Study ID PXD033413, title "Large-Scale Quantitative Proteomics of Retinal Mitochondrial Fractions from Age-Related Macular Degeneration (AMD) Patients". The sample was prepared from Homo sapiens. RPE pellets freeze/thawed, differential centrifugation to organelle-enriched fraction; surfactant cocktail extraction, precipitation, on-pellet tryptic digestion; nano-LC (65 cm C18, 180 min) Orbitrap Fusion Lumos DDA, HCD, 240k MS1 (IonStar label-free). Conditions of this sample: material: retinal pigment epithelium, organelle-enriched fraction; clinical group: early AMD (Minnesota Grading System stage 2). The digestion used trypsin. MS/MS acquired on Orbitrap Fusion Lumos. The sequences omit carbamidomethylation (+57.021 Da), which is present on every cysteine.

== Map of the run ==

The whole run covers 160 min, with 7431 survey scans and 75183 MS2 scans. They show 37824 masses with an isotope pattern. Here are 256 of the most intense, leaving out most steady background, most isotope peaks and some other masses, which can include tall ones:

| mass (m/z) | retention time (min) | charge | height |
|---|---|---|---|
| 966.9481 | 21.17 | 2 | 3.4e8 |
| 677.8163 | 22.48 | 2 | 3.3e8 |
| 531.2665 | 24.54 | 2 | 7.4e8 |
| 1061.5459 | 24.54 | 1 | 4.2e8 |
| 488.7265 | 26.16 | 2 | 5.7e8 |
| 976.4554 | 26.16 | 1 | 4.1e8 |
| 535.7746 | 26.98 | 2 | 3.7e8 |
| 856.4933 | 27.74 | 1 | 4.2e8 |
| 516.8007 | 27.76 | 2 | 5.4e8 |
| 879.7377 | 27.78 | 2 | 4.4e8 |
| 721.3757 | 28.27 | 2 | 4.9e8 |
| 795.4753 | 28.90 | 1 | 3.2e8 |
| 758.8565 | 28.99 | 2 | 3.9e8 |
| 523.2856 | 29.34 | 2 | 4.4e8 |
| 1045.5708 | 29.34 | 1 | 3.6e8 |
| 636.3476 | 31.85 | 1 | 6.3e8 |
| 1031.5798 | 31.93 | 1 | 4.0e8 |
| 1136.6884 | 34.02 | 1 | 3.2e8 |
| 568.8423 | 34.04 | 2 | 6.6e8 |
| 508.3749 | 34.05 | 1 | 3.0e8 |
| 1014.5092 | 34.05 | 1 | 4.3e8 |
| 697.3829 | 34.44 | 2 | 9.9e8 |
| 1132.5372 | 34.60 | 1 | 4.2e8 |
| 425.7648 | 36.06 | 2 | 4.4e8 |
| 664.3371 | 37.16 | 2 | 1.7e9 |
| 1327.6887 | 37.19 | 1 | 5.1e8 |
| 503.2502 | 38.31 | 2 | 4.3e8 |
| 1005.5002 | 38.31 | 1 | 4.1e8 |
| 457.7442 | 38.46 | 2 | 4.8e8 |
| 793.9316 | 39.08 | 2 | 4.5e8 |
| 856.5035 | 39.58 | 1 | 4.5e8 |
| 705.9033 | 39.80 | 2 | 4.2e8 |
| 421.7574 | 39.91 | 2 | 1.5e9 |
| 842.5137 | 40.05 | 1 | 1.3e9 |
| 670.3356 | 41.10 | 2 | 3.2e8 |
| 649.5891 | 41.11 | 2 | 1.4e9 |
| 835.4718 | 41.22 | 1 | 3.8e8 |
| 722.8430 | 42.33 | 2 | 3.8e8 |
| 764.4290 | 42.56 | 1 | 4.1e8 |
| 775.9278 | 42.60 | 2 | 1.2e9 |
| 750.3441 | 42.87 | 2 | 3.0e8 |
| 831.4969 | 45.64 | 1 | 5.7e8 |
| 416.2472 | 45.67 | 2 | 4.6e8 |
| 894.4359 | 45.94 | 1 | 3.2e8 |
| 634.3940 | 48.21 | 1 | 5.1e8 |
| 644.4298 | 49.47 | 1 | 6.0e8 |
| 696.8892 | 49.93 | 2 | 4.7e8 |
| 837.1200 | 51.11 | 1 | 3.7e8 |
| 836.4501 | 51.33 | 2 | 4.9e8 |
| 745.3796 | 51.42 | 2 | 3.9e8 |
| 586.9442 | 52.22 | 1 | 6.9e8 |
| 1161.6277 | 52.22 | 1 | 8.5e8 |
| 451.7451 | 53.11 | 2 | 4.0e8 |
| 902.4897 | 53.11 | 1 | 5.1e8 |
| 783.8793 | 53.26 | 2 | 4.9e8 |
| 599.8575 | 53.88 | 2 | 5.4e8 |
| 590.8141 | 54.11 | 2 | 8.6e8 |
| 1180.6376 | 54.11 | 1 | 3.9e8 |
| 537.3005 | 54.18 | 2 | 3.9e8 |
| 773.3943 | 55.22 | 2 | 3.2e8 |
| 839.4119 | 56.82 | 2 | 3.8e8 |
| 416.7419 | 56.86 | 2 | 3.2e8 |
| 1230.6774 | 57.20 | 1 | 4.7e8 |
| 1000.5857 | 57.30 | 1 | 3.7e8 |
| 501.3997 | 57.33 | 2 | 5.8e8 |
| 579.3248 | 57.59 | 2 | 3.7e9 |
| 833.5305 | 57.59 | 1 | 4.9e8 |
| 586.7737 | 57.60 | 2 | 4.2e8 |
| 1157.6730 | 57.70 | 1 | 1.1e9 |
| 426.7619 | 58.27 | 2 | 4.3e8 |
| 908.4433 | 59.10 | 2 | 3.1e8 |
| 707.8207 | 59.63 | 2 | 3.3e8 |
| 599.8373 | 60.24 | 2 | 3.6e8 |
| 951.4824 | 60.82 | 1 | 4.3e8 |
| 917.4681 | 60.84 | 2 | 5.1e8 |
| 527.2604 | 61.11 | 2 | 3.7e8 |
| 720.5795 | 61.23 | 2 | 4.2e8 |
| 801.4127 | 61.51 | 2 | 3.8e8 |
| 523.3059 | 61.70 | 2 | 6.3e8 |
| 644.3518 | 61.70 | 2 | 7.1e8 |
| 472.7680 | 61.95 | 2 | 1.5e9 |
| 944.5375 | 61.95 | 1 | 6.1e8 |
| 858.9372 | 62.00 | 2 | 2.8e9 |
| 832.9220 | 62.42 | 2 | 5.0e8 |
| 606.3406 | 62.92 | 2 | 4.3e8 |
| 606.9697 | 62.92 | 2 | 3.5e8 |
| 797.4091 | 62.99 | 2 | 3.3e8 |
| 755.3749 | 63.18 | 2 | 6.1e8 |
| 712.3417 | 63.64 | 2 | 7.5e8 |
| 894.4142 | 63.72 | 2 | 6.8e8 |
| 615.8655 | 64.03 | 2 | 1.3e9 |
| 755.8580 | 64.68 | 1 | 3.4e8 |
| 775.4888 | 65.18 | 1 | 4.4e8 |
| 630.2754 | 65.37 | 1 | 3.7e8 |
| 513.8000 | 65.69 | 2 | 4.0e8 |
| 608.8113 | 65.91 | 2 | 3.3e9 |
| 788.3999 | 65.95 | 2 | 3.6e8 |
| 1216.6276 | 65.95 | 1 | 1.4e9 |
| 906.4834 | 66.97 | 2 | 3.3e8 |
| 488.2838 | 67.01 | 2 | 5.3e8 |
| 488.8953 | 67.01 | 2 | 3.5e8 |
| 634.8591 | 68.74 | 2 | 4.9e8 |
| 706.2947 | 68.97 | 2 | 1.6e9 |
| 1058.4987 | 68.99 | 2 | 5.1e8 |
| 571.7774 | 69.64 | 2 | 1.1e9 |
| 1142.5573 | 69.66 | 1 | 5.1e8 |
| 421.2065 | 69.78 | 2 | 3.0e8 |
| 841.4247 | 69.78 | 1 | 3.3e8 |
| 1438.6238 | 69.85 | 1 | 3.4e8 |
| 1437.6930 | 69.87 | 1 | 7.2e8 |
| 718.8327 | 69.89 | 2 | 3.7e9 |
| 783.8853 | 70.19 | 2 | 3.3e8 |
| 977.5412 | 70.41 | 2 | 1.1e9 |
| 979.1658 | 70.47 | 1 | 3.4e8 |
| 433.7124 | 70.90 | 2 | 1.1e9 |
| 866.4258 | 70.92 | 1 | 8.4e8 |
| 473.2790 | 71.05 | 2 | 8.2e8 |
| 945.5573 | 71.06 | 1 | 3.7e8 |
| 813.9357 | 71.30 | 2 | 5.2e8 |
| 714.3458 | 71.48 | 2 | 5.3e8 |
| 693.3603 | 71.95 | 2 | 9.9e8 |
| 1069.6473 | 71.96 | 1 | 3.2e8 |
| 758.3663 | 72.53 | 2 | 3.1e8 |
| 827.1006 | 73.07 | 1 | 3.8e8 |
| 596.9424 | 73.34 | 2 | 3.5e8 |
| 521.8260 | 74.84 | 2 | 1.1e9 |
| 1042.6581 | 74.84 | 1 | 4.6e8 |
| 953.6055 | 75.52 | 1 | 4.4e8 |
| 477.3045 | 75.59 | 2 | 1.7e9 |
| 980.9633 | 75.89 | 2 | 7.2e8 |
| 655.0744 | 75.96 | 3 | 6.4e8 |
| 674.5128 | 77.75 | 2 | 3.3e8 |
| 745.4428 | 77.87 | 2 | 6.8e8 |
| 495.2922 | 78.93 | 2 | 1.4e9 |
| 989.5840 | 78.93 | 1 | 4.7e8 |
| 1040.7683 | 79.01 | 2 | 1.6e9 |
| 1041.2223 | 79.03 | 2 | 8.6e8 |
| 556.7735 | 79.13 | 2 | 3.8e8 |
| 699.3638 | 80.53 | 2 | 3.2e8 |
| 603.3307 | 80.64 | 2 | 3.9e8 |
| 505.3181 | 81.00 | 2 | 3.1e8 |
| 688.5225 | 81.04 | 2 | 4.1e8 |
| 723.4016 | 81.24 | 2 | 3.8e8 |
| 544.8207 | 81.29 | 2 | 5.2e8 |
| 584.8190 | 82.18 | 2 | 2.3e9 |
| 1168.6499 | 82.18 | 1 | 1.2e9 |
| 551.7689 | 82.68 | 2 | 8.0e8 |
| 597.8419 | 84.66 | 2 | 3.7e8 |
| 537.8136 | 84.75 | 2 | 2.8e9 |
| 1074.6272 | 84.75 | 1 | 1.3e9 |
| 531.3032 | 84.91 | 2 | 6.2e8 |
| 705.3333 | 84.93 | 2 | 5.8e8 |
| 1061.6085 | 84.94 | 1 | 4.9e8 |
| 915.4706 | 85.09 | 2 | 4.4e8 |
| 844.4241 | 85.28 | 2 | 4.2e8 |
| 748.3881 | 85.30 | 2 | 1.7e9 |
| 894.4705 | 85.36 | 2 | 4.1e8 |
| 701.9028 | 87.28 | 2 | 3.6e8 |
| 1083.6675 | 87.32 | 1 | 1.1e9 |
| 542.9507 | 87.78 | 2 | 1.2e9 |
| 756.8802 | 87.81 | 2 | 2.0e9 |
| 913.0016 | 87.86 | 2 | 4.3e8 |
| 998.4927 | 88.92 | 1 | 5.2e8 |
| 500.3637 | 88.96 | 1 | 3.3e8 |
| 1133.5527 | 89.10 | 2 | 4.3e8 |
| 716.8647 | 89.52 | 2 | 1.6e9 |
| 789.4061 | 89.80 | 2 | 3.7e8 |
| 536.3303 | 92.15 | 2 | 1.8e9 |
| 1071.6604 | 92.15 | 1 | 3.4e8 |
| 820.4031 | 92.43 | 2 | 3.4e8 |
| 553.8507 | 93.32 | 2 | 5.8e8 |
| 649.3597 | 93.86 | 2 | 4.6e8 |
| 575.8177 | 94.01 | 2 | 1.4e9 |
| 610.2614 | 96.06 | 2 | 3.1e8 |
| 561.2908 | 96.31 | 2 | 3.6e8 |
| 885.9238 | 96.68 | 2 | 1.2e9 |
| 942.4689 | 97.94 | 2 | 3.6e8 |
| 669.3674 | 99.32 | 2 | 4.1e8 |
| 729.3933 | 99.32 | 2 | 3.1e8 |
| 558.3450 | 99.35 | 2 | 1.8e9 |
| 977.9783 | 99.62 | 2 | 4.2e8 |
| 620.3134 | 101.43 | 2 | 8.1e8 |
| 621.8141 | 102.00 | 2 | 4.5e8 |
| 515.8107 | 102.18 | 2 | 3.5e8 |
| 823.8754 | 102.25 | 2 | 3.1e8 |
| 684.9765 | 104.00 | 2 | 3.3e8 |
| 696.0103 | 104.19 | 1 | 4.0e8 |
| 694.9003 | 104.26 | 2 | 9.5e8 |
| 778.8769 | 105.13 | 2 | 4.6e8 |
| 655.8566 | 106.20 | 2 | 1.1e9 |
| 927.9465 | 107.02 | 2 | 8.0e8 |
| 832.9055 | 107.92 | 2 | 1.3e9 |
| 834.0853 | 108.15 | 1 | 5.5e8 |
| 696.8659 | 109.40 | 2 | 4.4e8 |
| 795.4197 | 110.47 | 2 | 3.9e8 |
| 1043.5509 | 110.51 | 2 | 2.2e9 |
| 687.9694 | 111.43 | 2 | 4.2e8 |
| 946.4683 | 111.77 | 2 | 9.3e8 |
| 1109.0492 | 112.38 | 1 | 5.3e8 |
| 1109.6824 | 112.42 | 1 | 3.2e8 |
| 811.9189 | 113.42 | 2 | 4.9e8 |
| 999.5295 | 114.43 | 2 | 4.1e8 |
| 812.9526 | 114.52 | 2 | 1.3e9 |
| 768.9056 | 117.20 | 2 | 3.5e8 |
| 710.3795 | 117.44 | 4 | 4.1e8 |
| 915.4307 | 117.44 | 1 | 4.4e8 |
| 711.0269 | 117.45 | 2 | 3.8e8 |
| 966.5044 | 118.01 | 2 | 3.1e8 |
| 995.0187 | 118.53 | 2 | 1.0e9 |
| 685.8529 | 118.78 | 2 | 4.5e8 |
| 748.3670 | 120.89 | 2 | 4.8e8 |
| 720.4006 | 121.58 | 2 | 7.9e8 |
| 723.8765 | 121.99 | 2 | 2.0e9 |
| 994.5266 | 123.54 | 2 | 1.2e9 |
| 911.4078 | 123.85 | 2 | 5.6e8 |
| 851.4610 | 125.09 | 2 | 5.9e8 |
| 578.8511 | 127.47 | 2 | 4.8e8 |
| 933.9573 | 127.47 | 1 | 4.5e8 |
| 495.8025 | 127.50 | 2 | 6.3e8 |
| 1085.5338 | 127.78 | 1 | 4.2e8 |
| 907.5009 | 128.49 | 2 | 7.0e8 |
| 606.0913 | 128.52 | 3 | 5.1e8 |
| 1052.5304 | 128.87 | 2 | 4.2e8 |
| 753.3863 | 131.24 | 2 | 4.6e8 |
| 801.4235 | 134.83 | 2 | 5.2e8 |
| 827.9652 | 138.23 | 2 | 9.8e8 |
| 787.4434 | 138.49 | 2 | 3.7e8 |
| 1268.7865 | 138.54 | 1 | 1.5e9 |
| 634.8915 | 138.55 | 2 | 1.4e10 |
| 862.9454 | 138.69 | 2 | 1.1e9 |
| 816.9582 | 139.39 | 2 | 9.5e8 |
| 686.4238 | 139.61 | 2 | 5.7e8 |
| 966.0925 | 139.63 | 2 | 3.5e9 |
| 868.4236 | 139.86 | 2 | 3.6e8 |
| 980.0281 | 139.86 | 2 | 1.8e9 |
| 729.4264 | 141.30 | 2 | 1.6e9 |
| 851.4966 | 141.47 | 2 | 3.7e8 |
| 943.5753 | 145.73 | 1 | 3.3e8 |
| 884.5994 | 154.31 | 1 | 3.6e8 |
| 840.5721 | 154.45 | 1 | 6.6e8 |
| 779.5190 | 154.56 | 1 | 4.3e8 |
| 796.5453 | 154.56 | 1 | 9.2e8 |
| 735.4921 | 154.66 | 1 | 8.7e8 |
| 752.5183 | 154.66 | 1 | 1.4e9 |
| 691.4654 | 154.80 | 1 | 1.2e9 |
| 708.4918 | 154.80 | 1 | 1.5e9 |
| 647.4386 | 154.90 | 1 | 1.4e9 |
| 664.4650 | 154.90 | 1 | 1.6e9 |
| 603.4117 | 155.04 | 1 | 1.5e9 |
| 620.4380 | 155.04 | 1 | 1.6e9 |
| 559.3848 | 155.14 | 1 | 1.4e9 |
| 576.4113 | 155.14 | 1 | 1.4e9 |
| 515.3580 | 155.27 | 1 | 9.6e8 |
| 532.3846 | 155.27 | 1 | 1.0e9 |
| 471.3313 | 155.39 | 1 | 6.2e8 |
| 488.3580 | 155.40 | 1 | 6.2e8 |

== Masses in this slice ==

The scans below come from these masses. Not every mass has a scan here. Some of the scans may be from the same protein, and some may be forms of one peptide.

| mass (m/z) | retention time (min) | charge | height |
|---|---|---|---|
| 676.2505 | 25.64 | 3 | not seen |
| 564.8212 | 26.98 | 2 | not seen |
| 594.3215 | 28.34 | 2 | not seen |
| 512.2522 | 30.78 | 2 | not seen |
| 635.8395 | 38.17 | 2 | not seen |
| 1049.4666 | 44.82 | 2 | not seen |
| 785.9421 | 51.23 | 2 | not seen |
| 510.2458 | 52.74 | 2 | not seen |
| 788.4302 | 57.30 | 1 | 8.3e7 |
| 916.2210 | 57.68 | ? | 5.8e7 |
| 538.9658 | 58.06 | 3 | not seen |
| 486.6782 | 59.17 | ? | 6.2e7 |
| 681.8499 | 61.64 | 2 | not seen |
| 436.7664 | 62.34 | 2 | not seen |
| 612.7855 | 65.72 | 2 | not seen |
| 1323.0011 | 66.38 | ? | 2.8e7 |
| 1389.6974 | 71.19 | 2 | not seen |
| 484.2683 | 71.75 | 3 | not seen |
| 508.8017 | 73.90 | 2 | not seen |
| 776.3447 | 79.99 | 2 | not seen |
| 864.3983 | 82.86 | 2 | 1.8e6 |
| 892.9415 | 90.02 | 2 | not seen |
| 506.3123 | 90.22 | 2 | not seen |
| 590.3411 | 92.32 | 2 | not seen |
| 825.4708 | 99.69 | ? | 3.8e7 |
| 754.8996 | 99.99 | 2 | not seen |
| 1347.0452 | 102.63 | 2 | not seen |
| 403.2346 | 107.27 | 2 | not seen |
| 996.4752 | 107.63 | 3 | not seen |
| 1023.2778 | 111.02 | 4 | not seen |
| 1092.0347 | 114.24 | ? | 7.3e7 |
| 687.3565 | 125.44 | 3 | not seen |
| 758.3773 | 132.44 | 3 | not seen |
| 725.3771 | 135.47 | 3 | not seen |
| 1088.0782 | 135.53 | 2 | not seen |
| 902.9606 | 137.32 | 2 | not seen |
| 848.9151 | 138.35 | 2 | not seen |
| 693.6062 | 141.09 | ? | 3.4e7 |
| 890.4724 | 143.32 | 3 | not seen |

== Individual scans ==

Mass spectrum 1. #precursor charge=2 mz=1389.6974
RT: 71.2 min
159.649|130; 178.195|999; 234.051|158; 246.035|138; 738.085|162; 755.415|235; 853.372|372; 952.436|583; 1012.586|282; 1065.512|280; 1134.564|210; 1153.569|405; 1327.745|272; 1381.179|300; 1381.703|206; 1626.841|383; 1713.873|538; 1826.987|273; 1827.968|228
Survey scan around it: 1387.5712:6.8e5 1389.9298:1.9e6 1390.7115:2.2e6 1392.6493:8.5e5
Matched peaks: none made
Putative IDs: no peptide assigned

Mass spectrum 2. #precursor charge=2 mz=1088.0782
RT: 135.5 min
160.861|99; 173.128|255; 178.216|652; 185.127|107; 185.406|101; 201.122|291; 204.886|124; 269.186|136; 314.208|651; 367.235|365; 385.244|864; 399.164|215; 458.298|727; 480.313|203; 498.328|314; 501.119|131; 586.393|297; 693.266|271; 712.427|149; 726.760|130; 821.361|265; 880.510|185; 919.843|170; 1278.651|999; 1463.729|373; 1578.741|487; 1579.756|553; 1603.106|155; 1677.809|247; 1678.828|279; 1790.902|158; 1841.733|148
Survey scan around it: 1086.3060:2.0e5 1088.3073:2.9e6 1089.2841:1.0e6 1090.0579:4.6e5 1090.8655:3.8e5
Matched peaks: 458.298 y4, 586.393 y5, 880.510 y7, 1278.651 y10, 1463.729 y12, 1578.741 y13, 1677.809 y14, 1790.902 y15, 201.122 b2, 314.208 b3, 385.244 b4, 498.328 b5, 712.427 b7, 367.235 b4-H2O, 480.313 b5-H2O, 173.128 a2, 185.127 LA internal, 399.164 PWD internal, 693.266 PWDMY internal, 821.361 PWDMYK internal, 1579.756 y13 iso1
Putative IDs:
1. SILALVDGQPWDMYKPLTK (99%)
Protein: Large ribosomal subunit protein mL39 (MRPL39, Q9NYK5)

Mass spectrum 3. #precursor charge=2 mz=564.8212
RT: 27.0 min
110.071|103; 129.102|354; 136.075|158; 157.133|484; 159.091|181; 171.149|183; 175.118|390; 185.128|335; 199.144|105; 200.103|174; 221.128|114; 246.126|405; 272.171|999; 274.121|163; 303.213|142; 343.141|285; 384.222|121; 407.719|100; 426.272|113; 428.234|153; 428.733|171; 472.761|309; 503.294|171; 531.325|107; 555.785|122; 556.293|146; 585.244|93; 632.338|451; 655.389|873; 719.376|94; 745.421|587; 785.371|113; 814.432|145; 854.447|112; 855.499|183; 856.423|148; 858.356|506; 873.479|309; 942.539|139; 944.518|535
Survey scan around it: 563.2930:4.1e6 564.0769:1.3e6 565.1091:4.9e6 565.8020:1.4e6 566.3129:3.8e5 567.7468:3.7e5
Matched peaks: 175.118 y1, 303.213 y2, 503.294 y4, 632.338 y5, 745.421 y6, 873.479 y7, 944.518 y8, 472.761 y8++, 185.128 b2, 384.222 b4, 428.234 y7-H2O++, 428.733 y7-NH3++, 157.133 a2, 200.103 AQ internal, 426.272 LAQL internal
Putative IDs:
1. ALAQLEAEKR (99%)
Protein: Rootletin (CROCC, Q5TZA2)

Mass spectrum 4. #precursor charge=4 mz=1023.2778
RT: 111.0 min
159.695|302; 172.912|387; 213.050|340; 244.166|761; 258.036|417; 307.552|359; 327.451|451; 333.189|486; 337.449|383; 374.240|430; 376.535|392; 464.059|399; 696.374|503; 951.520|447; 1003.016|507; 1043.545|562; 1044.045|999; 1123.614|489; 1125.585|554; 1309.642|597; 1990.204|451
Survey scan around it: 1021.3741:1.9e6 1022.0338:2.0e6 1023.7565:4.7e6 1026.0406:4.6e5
Matched peaks: 244.166 y2, 1125.585 y10, 374.240 b3
Putative IDs:
1. FILLFYLVFYGFLTAMFTLTM[Oxidation]WVMLQTVSDHTPK (20%)
2. FILLFYLVFYGFLTAM[Oxidation]FTLTMWVMLQTVSDHTPK (20%)
3. FILLFYLVFYGFLTAMFTLTMWVM[Oxidation]LQTVSDHTPK (15%)
Protein: Sodium/potassium-transporting ATPase subunit beta-2 (ATP1B2, P14415), if the peptide is right

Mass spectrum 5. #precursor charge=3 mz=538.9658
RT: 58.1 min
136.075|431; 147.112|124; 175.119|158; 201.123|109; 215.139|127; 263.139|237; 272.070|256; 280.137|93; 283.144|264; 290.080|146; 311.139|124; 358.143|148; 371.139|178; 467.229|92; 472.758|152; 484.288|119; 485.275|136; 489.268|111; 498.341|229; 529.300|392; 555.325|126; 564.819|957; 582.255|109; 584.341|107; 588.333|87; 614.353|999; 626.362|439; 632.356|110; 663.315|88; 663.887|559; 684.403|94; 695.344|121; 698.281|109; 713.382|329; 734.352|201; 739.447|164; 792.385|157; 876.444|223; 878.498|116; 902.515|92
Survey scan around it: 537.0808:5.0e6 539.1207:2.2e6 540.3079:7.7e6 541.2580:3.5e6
Matched peaks: 147.112 y1, 484.288 y4, 555.325 y5, 626.362 y6, 739.447 y7, 902.515 y8, 485.275 b5, 584.341 b6, 713.382 b7, 876.444 b8, 136.075 Y immonium
Putative IDs:
1. KPSTAVEYLAAHLSK (99%)
Protein: GATOR2 complex protein WDR59 (WDR59, Q6PJI9)

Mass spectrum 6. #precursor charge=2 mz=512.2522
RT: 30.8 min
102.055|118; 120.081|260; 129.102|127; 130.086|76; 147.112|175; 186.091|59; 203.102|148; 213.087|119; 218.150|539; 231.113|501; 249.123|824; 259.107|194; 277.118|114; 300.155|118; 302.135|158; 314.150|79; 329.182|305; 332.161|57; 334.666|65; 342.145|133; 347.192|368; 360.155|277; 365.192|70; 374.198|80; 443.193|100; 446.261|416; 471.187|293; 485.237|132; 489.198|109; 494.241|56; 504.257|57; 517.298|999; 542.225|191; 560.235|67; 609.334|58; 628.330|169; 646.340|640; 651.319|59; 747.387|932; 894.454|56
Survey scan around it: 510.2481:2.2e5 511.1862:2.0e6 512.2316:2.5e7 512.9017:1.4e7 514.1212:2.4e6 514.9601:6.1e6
Matched peaks: 147.112 y1, 218.150 y2, 347.192 y3, 446.261 y4, 517.298 y5, 646.340 y6, 747.387 y7, 374.198 y7++, 894.454 y8, 277.118 b2, 129.102 y1-H2O, 130.086 y1-NH3, 329.182 y3-H2O, 628.330 y6-H2O, 365.192 y7-H2O++, 259.107 b2-H2O, 360.155 b3-H2O, 489.198 b4-H2O, 560.235 b5-H2O, 102.055 a1, 249.123 a2, 300.155 EAV internal, 302.135 TEA internal, 120.081 F immonium
Putative IDs:
1. EFTEAVEAK (99%)
Protein: Prohibitin 1 (PHB1, P35232)

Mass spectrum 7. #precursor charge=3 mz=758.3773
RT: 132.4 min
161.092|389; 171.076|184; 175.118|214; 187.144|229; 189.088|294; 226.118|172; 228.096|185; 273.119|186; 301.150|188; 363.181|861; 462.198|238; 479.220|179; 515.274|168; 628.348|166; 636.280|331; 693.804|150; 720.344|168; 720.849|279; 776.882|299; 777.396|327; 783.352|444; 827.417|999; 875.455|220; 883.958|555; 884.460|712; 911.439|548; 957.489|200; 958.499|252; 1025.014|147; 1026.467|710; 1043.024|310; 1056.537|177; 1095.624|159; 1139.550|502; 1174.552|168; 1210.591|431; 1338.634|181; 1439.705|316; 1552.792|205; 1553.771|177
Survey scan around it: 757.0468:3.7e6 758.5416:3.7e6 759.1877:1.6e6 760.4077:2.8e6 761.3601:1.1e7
Matched peaks: 175.118 y1, 363.181 y3, 636.280 y6, 783.352 y7, 911.439 y8, 1026.467 y9, 1139.550 y10, 1210.591 y11, 1338.634 y12, 1439.705 y13, 720.344 y13++, 1552.792 y14, 776.882 y14++, 827.417 y15++, 883.958 y16++, 957.489 y17++, 1043.024 y19++, 189.088 b2, 875.455 y16-NH3++, 171.076 b2-H2O, 228.096 b3-H2O, 161.092 a2, 273.119 TGN internal, 301.150 TQA internal, 720.849 y13++ iso1, 884.460 y16++ iso1
Putative IDs:
1. STGNFLTLTQAIDKFSADGMR (99%)
Protein: Leucine--tRNA ligase, cytoplasmic (LARS1, Q9P2J5)

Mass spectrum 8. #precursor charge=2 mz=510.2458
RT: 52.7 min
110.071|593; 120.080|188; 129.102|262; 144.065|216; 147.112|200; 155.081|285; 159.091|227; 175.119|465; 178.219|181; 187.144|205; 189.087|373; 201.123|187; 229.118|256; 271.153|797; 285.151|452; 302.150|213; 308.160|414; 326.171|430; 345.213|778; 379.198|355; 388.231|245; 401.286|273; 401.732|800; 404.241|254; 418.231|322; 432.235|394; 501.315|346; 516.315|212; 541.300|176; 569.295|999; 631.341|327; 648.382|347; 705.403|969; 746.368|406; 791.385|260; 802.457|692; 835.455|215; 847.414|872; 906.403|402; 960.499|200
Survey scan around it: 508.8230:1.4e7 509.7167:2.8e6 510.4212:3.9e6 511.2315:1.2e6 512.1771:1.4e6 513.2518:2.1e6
Matched peaks: 147.112 y1, 345.213 y3, 906.403 y7, 229.118 b2, 129.102 y1-H2O, 201.123 a2, 159.091 W immonium
Putative IDs:
1. LDEWMPTK (90%)
Protein: Large ribosomal subunit protein mL39 (MRPL39, Q9NYK5)
Further peaks fit a co-eluting peptide: DTPGFIVNR (2+), giving 175.119 y1, 388.231 y3, 501.315 y4, 648.382 y5, 705.403 y6, 802.457 y7

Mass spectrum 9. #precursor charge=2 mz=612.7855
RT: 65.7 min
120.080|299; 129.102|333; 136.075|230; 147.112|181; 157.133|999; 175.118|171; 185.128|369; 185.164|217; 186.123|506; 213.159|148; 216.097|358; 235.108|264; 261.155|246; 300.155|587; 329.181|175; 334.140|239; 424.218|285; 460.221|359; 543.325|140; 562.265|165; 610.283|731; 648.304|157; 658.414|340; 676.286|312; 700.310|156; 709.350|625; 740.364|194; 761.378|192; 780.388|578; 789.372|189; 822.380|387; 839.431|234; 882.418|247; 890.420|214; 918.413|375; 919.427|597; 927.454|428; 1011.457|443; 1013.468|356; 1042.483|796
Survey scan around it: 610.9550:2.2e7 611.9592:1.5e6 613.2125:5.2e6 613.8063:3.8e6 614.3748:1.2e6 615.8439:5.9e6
Matched peaks: 175.118 y1, 648.304 y5, 882.418 y7, 1011.457 y8, 890.420 b8, 186.123 a2, 120.080 F immonium
Putative IDs:
1. NVESFLEACR (90%)
Protein: Leucine-rich repeat and calponin homology domain-containing protein 4 (LRCH4, O75427)

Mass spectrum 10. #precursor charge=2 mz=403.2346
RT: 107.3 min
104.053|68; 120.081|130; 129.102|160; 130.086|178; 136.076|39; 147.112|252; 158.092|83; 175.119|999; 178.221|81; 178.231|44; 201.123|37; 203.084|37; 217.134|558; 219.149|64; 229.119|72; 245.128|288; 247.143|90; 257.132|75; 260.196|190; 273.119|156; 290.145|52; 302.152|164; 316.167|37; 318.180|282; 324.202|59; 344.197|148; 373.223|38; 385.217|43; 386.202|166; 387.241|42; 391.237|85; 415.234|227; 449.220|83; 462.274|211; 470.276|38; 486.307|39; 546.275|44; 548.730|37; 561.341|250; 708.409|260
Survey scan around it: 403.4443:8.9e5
Matched peaks: 147.112 y1, 260.196 y2, 391.237 y3, 462.274 y4, 561.341 y5, 708.409 y6, 245.128 b2, 344.197 b3, 415.234 b4, 546.275 b5, 129.102 y1-H2O, 130.086 y1-NH3, 373.223 y3-H2O, 217.134 a2, 387.241 a4, 203.084 AM internal, 219.149 FV-CO internal, 247.143 FV internal, 302.152 VAM internal, 316.167 AMI internal, 318.180 FVA internal, 449.220 FVAM internal, 104.053 M immonium, 120.081 F immonium
Putative IDs:
1. PFVAMIK (99%)
Protein: Leucine--tRNA ligase, cytoplasmic (LARS1, Q9P2J5)

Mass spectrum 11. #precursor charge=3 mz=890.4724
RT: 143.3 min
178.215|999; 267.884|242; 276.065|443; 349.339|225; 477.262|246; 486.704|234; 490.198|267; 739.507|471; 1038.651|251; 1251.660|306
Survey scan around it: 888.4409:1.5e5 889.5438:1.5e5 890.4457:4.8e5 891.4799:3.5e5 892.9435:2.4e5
Matched peaks: 739.507 y7, 276.065 b2, 490.198 b4
Putative IDs:
1. DCLTPVMAVNMLTQQEVPVVILAK (60%)
Protein: Leucine--tRNA ligase, mitochondrial (LARS2, Q15031), if the peptide is right

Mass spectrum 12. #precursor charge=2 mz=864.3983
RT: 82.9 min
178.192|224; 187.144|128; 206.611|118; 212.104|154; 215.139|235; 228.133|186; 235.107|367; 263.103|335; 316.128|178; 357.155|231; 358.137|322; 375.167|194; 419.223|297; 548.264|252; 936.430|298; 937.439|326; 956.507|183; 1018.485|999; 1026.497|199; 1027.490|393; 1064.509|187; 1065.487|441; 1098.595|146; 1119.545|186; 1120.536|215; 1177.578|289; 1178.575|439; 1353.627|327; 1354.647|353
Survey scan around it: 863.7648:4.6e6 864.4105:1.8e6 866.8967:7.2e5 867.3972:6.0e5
Matched peaks: 419.223 y5, 548.264 y6, 1018.485 y10, 1119.545 y11, 1353.627 y13, 212.104 b2, 375.167 b3, 357.155 b3-H2O, 358.137 b3-NH3
Putative IDs:
1. NPYSFTPMLEEGAGSK (90%)
Protein: Pyridine nucleotide-disulfide oxidoreductase domain-containing protein 2 (PYROXD2, Q8N2H3)

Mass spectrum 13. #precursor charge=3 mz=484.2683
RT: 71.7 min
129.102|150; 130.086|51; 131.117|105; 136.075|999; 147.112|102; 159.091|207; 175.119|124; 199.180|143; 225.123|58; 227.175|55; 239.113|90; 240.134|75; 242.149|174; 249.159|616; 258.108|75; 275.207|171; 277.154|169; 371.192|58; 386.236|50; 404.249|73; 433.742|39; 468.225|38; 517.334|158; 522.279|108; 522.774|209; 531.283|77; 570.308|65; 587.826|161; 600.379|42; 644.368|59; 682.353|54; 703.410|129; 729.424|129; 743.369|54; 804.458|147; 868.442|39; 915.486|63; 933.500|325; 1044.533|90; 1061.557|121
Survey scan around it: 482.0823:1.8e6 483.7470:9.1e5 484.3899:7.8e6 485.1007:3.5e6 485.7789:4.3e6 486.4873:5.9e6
Matched peaks: 147.112 y1, 275.207 y2, 404.249 y3, 517.334 y4, 703.410 y5, 804.458 y6, 933.500 y7, 1061.557 y8, 531.283 y8++, 587.826 y9++, 644.368 y10++, 277.154 b2, 129.102 y1-H2O, 130.086 y1-NH3, 386.236 y3-H2O, 915.486 y7-H2O, 1044.533 y8-NH3, 522.279 y8-H2O++, 522.774 y8-NH3++, 249.159 a2, 199.180 LL-CO internal, 227.175 LL internal, 242.149 LQ internal, 258.108 QE internal, 371.192 LQE internal, 136.075 Y immonium, 159.091 W immonium
Putative IDs:
1. YLLQETWLEKK (99%)
Protein: ERO1-like protein alpha (ERO1A, Q96HE7)

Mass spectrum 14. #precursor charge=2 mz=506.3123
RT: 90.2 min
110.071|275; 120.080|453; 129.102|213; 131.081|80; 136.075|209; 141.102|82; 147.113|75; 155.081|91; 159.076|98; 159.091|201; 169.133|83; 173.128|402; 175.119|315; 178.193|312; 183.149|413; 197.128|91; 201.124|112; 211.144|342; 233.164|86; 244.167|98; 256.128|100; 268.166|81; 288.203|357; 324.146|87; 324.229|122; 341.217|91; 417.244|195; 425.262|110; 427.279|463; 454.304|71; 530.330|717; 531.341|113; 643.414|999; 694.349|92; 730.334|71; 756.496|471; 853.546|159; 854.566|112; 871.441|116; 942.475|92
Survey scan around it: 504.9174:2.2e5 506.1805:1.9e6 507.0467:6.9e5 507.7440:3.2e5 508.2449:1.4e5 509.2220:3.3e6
Matched peaks: 175.119 y1, 288.203 y2, 417.244 y3, 530.330 y4, 643.414 y5, 756.496 y6, 853.546 y7, 427.279 y7++, 159.076 b2, 256.128 b3, 131.081 a2, 155.081 GP internal, 183.149 PL-CO internal, 211.144 PL internal, 268.166 GPL internal, 324.229 PLL internal
Putative IDs:
1. TGPLLIELR (99%)
Protein: Calpain-7 (CAPN7, Q9Y6W3)

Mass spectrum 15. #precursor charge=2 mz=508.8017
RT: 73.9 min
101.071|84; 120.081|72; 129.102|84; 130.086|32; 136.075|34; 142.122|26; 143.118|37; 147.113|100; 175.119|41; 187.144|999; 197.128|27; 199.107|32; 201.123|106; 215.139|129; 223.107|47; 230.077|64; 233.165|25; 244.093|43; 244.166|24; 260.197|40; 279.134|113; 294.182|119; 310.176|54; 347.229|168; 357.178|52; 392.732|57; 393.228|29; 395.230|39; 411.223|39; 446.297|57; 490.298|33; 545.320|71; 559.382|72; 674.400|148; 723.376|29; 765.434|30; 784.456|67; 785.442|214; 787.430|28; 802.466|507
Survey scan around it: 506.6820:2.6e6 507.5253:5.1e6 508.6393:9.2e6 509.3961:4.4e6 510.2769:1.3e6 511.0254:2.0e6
Matched peaks: 147.113 y1, 260.197 y2, 347.229 y3, 446.297 y4, 559.382 y5, 802.466 y7, 215.139 b2, 129.102 y1-H2O, 130.086 y1-NH3, 784.456 y7-H2O, 785.442 y7-NH3, 392.732 y7-H2O++, 393.228 y7-NH3++, 197.128 b2-H2O, 187.144 a2, 201.123 SL internal, 244.093 QD internal, 357.178 IQD internal, 101.071 Q immonium
Putative IDs:
1. TIQDLVSLK (99%)
Protein: Translocation protein SEC63 homolog (SEC63, Q9UGP8)

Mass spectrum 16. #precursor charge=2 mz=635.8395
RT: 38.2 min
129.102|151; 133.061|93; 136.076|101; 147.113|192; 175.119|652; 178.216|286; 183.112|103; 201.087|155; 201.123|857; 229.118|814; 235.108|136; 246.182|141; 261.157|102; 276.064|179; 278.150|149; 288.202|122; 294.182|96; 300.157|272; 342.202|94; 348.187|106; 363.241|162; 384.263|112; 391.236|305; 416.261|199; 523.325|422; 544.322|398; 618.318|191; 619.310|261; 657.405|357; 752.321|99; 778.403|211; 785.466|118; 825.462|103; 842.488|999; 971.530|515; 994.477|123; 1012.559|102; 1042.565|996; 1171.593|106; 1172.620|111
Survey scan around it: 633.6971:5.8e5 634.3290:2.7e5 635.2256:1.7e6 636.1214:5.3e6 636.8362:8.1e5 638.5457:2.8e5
Matched peaks: 175.119 y1, 288.202 y2, 416.261 y3, 544.322 y4, 657.405 y5, 785.466 y6, 842.488 y7, 971.530 y8, 1042.565 y9, 1171.593 y10, 229.118 b2, 300.157 b3, 825.462 y7-NH3, 201.123 a2, 201.087 EA internal
Putative IDs:
1. VEAEGQLQQLR (99%)
Protein: Rootletin (CROCC, Q5TZA2)

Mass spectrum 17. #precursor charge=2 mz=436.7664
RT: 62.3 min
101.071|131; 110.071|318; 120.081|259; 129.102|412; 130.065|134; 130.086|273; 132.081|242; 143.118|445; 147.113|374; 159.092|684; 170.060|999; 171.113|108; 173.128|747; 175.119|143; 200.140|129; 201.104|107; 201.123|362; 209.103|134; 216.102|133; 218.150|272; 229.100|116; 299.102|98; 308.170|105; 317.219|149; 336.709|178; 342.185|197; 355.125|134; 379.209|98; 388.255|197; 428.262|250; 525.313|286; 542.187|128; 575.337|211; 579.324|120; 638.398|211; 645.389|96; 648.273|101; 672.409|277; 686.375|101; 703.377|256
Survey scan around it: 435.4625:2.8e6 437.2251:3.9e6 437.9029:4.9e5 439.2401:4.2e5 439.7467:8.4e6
Matched peaks: 147.113 y1, 218.150 y2, 672.409 y6, 336.709 y6++, 201.123 b2, 129.102 y1-H2O, 130.086 y1-NH3, 200.140 y2-H2O, 173.128 a2, 342.185 PML internal
Putative IDs:
1. TVPMLLAK (90%)
Protein: Intermembrane lipid transfer protein VPS13A (VPS13A, Q96RL7)

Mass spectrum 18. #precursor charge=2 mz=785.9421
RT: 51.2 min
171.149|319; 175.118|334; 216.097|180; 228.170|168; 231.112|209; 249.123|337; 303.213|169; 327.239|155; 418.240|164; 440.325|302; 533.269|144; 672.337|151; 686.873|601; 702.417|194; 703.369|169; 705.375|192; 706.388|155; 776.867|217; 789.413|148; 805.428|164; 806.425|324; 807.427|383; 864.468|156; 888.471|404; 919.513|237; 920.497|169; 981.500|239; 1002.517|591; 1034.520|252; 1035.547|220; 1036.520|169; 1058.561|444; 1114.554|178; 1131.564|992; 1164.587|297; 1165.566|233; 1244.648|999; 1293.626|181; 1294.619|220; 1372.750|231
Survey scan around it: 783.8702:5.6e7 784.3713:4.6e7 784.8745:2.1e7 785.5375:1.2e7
Matched peaks: 175.118 y1, 702.417 y6, 888.471 y8, 1002.517 y9, 1131.564 y10, 1244.648 y11, 1372.750 y12, 686.873 y12++, 327.239 b3, 440.325 b4, 1114.554 y10-NH3, 171.149 a2, 228.170 VK internal
Putative IDs:
1. VVKLENGEIETIAR (99%)
Protein: Adipocyte plasma membrane-associated protein (APMAP, Q9HDC9)

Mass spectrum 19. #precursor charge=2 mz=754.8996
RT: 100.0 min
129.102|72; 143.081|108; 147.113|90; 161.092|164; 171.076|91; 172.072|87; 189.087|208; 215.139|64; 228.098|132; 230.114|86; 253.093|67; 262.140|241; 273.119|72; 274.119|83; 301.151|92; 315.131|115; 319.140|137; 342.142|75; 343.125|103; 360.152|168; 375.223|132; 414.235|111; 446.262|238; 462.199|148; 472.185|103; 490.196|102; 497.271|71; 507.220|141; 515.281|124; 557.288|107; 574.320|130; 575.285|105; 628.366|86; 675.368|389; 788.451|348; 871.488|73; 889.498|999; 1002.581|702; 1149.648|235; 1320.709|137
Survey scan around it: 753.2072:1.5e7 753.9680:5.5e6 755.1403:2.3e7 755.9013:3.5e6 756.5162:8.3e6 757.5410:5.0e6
Compared with scan 7, this peptide measures about 764.33 Da lighter. The peaks in common include that scan's b2. Shifted by that mass: scan 7's y8 to 147.113 (y1 here), y9 to 262.140 (y2 here), y10 to 375.223 (y3 here), y11 to 446.262 (y4 here), y12 to 574.320 (y5 here).
Matched peaks: 147.113 y1, 262.140 y2, 375.223 y3, 446.262 y4, 574.320 y5, 675.368 y6, 788.451 y7, 889.498 y8, 1002.581 y9, 1149.648 y10, 1320.709 y12, 189.087 b2, 360.152 b4, 507.220 b5, 129.102 y1-H2O, 557.288 y5-NH3, 871.488 y8-H2O, 171.076 b2-H2O, 228.098 b3-H2O, 342.142 b4-H2O, 343.125 b4-NH3, 490.196 b5-NH3, 161.092 a2, 172.072 GN internal, 215.139 LT internal, 230.114 TQ internal, 273.119 TGN internal, 301.151 TQA internal, 319.140 GNF internal, 414.235 LTQA internal
Putative IDs:
1. STGNFLTLTQAIDK (99%)
Protein: Leucine--tRNA ligase, cytoplasmic (LARS1, Q9P2J5)

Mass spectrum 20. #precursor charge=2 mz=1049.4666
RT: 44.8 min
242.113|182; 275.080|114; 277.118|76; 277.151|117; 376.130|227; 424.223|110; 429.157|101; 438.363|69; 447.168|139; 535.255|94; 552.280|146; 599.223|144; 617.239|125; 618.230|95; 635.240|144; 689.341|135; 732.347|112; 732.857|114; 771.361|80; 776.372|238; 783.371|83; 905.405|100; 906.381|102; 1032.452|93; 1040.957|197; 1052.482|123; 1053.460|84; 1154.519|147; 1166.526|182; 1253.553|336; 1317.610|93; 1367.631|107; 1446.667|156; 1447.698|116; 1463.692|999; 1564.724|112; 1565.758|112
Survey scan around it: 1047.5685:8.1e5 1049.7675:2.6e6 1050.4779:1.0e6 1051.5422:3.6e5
Matched peaks: 424.223 y3, 552.280 y4, 689.341 y5, 776.372 y6, 905.405 y7, 1052.482 y8, 1166.526 y9, 1253.553 y10, 1463.692 y12, 732.347 y12++, 1564.724 y13, 635.240 b6, 535.255 y4-NH3, 1446.667 y12-NH3, 242.113 b3-H2O, 617.239 b6-H2O, 618.230 b6-NH3, 1040.957 precursor-NH3++, 275.080 CN internal, 277.118 FE internal, 376.130 CNT internal, 447.168 TACN internal
Putative IDs:
1. STACNTPLSNFESHQNYK (99%)
Protein: Isoleucine--tRNA ligase, cytoplasmic (IARS1, P41252)

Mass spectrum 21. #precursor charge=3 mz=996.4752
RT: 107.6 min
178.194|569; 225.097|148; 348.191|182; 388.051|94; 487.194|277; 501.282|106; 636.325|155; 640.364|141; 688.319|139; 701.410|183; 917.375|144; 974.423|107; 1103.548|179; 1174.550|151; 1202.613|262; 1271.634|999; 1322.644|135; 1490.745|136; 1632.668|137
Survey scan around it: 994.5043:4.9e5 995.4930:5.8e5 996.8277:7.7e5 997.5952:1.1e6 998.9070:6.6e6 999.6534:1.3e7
Matched peaks: 701.410 y5, 1103.548 y9, 1271.634 y11, 636.325 y11++, 1202.613 y22++, 225.097 b2, 487.194 b4, 917.375 b8
Putative IDs:
1. HSFDPFADASKGDDLLPAGTEDYIHIR (90%)
Protein: Eukaryotic translation initiation factor 1 (EIF1, P41567)

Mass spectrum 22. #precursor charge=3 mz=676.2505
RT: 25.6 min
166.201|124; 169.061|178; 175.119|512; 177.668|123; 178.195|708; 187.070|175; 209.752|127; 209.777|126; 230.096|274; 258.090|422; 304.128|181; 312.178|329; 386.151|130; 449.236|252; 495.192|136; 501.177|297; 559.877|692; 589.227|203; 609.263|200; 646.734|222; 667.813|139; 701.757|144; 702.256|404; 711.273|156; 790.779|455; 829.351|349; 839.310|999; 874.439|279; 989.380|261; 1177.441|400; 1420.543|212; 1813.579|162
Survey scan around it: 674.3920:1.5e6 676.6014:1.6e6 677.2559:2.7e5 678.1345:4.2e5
Matched peaks: 175.119 y1, 312.178 y2, 449.236 y3, 609.263 y4, 829.351 y6, 989.380 y7, 495.192 y7++, 1177.441 y9, 589.227 y9++, 646.734 y10++, 1420.543 y11, 790.779 y12++, 839.310 y13++, 559.877 y13+++, 187.070 b2, 701.757 y11-H2O++, 702.256 y11-NH3++, 169.061 b2-H2O, 230.096 PC-CO internal, 258.090 PC internal, 386.151 PCQ internal, 501.177 PCQD internal
Putative IDs:
1. EGYPCQDGMCGYCHHR (99%)
Protein: Neuronal acetylcholine receptor subunit alpha-3 (CHRNA3, P32297)

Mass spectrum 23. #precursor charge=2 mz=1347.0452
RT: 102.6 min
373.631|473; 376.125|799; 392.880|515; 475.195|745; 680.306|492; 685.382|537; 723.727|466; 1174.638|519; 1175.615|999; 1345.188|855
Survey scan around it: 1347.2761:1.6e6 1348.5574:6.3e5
Matched peaks: 685.382 y6, 376.125 b3, 475.195 b4
Putative IDs:
1. SCQVWPDDCDEDEEAATGPLGWR (55%)
Protein: Torsin-3A (TOR3A, Q9H497), if the peptide is right

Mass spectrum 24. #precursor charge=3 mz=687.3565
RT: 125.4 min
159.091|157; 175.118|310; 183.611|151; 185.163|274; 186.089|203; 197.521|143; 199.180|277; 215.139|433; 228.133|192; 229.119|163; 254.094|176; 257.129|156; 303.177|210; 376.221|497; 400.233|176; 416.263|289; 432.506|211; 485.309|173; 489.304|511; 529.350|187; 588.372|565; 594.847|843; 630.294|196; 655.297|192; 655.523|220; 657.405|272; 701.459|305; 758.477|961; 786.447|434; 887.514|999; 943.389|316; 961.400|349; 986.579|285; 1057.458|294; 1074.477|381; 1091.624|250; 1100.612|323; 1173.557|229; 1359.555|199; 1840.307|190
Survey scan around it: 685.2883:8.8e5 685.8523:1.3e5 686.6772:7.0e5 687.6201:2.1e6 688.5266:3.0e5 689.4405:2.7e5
Matched peaks: 376.221 y3, 489.304 y4, 588.372 y5, 701.459 y6, 758.477 y7, 887.514 y8, 986.579 y9, 228.133 b3, 961.400 b9, 1074.477 b10, 1173.557 b11, 943.389 b9-H2O, 215.139 TI internal, 229.119 ID internal
Putative IDs:
1. LGGTIDDCELVEGLVLTQK (99%)
Protein: T-complex protein 1 subunit delta (CCT4, P50991)

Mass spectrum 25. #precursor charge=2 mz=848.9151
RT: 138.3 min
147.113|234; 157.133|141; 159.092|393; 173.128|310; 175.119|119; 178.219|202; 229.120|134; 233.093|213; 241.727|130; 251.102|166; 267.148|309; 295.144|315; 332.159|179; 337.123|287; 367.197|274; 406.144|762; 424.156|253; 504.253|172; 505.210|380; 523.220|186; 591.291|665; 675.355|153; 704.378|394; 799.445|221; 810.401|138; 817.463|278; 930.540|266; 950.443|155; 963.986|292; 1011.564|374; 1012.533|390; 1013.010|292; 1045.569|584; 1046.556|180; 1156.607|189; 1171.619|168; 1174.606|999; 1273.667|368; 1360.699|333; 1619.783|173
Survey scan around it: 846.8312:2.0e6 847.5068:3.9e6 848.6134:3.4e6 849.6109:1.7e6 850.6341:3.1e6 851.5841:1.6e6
Matched peaks: 147.113 y1, 367.197 y3, 504.253 y4, 591.291 y5, 704.378 y6, 817.463 y7, 930.540 y8, 1045.569 y9, 1174.606 y10, 1273.667 y11, 1360.699 y12, 337.123 b2, 424.156 b3, 523.220 b4, 799.445 y7-H2O, 1156.607 y10-H2O, 406.144 b3-H2O, 505.210 b4-H2O, 229.120 VE internal, 233.093 YS-H2O internal, 251.102 YS internal
Putative IDs:
1. [Acetyl]-MYSVEDLLISHGYK (99%)
Protein: Junctional cadherin 5-associated protein (JCAD, Q9P266)

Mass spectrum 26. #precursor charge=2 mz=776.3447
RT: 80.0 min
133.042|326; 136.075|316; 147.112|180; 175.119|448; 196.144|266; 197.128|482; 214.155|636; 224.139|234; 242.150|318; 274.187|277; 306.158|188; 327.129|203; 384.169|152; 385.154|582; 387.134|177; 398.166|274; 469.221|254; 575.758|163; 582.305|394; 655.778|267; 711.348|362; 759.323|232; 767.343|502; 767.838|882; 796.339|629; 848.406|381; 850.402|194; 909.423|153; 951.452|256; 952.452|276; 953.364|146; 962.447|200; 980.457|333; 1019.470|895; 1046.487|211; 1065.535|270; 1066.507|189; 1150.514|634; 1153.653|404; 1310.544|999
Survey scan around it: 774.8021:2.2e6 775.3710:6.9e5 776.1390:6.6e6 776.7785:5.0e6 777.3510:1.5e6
Matched peaks: 175.119 y1, 306.158 y2, 469.221 y3, 582.305 y4, 711.348 y5, 848.406 y6, 962.447 y7, 1019.470 y8, 1150.514 y9, 575.758 y9++, 1310.544 y10, 655.778 y10++, 242.150 b2, 224.139 b2-H2O, 384.169 b3-H2O, 385.154 b3-NH3, 953.364 b8-NH3, 214.155 a2, 767.343 precursor-H2O++, 767.838 precursor-NH3++, 133.042 C(cam) immonium, 136.075 Y immonium
Putative IDs:
1. QLCMGNHELYMR (99%)
Protein: Ezrin (EZR, P15311)

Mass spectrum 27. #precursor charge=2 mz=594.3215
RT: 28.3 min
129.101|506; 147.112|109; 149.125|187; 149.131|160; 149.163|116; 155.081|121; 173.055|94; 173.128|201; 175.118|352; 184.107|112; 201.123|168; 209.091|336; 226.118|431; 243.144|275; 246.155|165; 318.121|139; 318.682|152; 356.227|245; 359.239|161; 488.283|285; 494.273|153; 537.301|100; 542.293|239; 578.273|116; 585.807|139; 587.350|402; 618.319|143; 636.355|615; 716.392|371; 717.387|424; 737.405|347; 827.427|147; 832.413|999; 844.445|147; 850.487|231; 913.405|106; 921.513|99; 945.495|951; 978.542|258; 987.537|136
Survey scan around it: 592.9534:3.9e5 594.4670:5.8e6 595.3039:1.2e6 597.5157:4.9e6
Matched peaks: 175.118 y1, 618.319 y5, 717.387 y6, 832.413 y7, 945.495 y8, 537.301 y9++, 243.144 b2, 356.227 b3, 226.118 b2-NH3, 585.807 precursor-NH3++
Putative IDs:
1. NKIDVNEISR (99%)
Protein: AarF domain-containing protein kinase 1 (ADCK1, Q86TW2)

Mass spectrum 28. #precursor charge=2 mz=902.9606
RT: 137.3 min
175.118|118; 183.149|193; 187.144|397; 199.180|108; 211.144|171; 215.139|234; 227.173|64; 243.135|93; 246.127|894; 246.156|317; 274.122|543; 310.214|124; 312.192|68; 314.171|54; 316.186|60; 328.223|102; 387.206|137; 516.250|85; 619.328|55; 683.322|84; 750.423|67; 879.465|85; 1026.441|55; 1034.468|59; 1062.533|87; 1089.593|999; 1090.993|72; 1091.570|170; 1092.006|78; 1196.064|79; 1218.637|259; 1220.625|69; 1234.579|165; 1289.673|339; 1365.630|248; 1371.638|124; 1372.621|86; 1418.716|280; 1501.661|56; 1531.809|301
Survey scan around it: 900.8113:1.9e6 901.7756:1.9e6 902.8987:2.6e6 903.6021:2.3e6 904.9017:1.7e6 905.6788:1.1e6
Matched peaks: 175.118 y1, 246.156 y2, 879.465 y7, 1089.593 y9, 1218.637 y10, 1289.673 y11, 1418.716 y12, 1531.809 y13, 274.122 b2, 387.206 b3, 516.250 b4, 246.127 a2, 183.149 PL-CO internal, 199.180 II-CO internal, 211.144 PL internal, 215.139 IE-CO internal, 227.173 II internal, 243.135 IE internal, 314.171 IEA internal
Putative IDs:
1. CIIEAEPLEIIYDAR (99%)
Protein: Intermembrane lipid transfer protein VPS13A (VPS13A, Q96RL7)

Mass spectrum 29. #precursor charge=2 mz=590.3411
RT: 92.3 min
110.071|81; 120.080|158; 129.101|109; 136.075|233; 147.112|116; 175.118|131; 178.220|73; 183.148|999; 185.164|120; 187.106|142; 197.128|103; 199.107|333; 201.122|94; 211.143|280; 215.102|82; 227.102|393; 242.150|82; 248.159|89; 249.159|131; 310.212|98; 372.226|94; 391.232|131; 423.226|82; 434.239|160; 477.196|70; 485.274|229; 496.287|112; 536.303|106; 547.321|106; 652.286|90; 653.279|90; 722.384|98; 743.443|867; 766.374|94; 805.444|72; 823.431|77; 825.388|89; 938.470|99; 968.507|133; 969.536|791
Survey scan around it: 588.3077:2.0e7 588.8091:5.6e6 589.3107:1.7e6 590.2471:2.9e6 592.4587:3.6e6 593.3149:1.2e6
Matched peaks: 147.112 y1, 248.159 y2, 434.239 y3, 547.321 y4, 743.443 y6, 372.226 y6++, 969.536 y8, 485.274 y8++, 211.143 b2, 129.101 y1-H2O, 183.148 a2, 197.128 PV internal, 199.107 PE-CO internal, 227.102 PE internal, 310.212 PVL internal, 496.287 PVLW internal, 536.303 PEPVL internal, 722.384 PEPVLW internal
Putative IDs:
1. PLPEPVLWTK (99%)
Protein: Cell adhesion molecule 2 (CADM2, Q8N3J6)

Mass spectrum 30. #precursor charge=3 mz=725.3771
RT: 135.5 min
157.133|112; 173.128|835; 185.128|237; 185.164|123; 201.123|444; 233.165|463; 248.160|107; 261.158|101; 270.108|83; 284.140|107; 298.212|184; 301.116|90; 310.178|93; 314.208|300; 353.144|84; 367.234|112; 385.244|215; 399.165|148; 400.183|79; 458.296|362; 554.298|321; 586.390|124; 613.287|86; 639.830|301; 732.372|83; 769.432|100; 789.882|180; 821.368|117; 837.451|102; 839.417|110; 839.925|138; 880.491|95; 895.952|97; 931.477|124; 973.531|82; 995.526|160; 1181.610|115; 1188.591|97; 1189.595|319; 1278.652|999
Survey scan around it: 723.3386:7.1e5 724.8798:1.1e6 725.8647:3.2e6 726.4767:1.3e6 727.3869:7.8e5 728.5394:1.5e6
Matched peaks: 248.160 y2, 458.296 y4, 586.390 y5, 995.526 y8, 1181.610 y9, 201.123 b2, 314.208 b3, 385.244 b4, 769.432 b8, 880.491 b9, 367.234 b4-H2O, 173.128 a2, 298.212 ILA internal
Putative IDs:
1. SILALVDGQ[Ammonia-loss]P[Oxidation]WDMYKPLTK (40%)
2. SILALVDGQ[Ammonia-loss]PW[Oxidation]DMYKPLTK (30%)
Protein: Large ribosomal subunit protein mL39 (MRPL39, Q9NYK5), if the peptide is right

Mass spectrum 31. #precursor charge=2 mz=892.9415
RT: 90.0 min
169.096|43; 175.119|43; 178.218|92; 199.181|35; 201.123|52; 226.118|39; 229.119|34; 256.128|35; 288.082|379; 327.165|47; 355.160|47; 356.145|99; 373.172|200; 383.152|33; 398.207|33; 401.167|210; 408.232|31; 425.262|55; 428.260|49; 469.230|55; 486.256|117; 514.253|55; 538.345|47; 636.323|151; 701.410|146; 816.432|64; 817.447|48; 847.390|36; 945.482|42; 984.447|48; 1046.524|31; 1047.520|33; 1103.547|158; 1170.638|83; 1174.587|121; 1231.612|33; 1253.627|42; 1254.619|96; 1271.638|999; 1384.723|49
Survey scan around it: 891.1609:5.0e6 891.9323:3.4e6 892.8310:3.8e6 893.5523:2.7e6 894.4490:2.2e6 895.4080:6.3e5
Against scan 21, this peptide measures about 1202.54 Da lighter. Shared peaks include that scan's y5, y9, y11 and y11++.
Matched peaks: 175.119 y1, 425.262 y3, 538.345 y4, 701.410 y5, 816.432 y6, 945.482 y7, 1046.524 y8, 1103.547 y9, 1174.587 y10, 1271.638 y11, 636.323 y11++, 1384.723 y12, 288.082 b3, 401.167 b4, 514.253 b5, 408.232 y3-NH3, 1253.627 y11-H2O, 1254.619 y11-NH3, 383.152 b4-H2O, 373.172 a4, 486.256 a5, 169.096 PA internal, 201.123 DL-CO internal, 226.118 PAG internal, 229.119 DL internal, 327.165 PAGT internal, 1047.520 y8 iso1
Putative IDs:
1. GDDLLPAGTEDYIHIR (99%)
Protein: Eukaryotic translation initiation factor 1 (EIF1, P41567) (or a close relative)

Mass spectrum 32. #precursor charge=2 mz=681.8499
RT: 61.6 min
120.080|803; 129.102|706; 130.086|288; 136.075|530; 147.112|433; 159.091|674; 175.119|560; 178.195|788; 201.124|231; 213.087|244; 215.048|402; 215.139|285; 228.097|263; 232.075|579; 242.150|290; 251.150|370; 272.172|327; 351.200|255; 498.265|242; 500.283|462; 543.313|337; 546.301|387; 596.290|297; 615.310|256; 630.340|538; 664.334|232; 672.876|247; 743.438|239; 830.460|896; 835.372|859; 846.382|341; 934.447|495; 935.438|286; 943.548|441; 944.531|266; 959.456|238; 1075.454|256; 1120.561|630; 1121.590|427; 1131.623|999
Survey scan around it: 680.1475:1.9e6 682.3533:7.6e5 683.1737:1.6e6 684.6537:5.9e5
Matched peaks: 147.112 y1, 543.313 y5, 630.340 y6, 830.460 y8, 943.548 y9, 1131.623 y11, 232.075 b2, 129.102 y1-H2O, 130.086 y1-NH3
Putative IDs:
1. ACSTLSLSGPELK (99%)
Protein: Protein Shroom3 (SHROOM3, Q8TF72)

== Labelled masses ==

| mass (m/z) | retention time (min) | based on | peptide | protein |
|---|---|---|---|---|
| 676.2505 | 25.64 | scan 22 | EGYPCQDGMCGYCHHR | CHRNA3 |
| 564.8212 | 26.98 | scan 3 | ALAQLEAEKR | CROCC |
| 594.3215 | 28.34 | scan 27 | NKIDVNEISR | ADCK1 |
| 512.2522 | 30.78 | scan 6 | EFTEAVEAK | PHB1 |
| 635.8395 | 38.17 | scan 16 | VEAEGQLQQLR | CROCC |
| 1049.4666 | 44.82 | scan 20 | STACNTPLSNFESHQNYK | IARS1 |
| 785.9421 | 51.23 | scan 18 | VVKLENGEIETIAR | APMAP |
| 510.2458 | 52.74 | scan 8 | LDEWMPTK | MRPL39 |
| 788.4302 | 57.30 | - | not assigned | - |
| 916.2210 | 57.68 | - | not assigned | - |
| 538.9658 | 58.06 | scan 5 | KPSTAVEYLAAHLSK | WDR59 |
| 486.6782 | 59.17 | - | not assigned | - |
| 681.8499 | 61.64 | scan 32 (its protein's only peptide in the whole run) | ACSTLSLSGPELK | SHROOM3 (rests on one peptide) |
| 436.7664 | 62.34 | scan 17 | TVPMLLAK | VPS13A |
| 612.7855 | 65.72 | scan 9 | NVESFLEACR | LRCH4 |
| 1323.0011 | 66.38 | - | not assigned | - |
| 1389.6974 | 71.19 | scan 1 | not assigned | - |
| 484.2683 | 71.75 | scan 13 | YLLQETWLEKK | ERO1A |
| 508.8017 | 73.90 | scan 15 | TIQDLVSLK | SEC63 |
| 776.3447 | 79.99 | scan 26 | QLCMGNHELYMR | EZR |
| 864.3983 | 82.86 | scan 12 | NPYSFTPMLEEGAGSK | PYROXD2 |
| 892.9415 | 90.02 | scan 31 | GDDLLPAGTEDYIHIR | EIF1 (or a close relative) |
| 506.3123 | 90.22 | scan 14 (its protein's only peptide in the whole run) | TGPLLIELR | CAPN7 (rests on one peptide) |
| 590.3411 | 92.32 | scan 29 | PLPEPVLWTK | CADM2 |
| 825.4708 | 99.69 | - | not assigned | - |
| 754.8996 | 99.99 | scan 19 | STGNFLTLTQAIDK | LARS1 |
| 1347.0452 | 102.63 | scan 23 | SCQVWPDDCDEDEEAATGPLGWR (uncertain) | TOR3A, if the peptide is right |
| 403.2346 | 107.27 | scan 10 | PFVAMIK | LARS1 |
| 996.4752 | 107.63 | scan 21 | HSFDPFADASKGDDLLPAGTEDYIHIR | EIF1 |
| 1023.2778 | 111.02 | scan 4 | FILLFYLVFYGFLTAMFTLTM[Oxidation]WVMLQTVSDHTPK (only a guess) | ATP1B2, if the peptide is right |
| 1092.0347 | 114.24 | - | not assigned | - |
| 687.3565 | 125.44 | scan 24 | LGGTIDDCELVEGLVLTQK | CCT4 |
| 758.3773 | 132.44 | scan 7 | STGNFLTLTQAIDKFSADGMR | LARS1 |
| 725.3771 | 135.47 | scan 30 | SILALVDGQ[Ammonia-loss]P[Oxidation]WDMYKPLTK (only a guess) | MRPL39, if the peptide is right |
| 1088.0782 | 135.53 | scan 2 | SILALVDGQPWDMYKPLTK | MRPL39 |
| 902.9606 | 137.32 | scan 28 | CIIEAEPLEIIYDAR | VPS13A |
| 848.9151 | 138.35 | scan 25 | [Acetyl]-MYSVEDLLISHGYK | JCAD |
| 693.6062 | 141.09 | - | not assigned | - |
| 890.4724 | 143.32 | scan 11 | DCLTPVMAVNMLTQQEVPVVILAK (uncertain) | LARS2, if the peptide is right |

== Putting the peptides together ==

- Scans 2 and 8: 2 peptides of Large ribosomal subunit protein mL39 (MRPL39, Q9NYK5). These scans cover residues 103-121 and 189-196 of its 338 residues. Scan 30 may belong here too.
- Scans 3 and 16: 2 peptides of Rootletin (CROCC, Q5TZA2). These scans cover residues 1806-1816 and 1853-1862 of its 2017 residues.
- Scans 7, 10 and 19: 3 peptides of Leucine--tRNA ligase, cytoplasmic (LARS1, Q9P2J5). These scans cover residues 720-740 and 991-997 of its 1176 residues.
- Scans 17 and 28: 2 peptides of Intermembrane lipid transfer protein VPS13A (VPS13A, Q96RL7). These scans cover residues 582-596 and 1741-1748 of its 3174 residues.
- Scans 21 and 31: 2 peptides of Eukaryotic translation initiation factor 1 (EIF1, P41567). These scans cover residues 8-34 of its 113 residues. 1 of the peptides could also come from a close relative.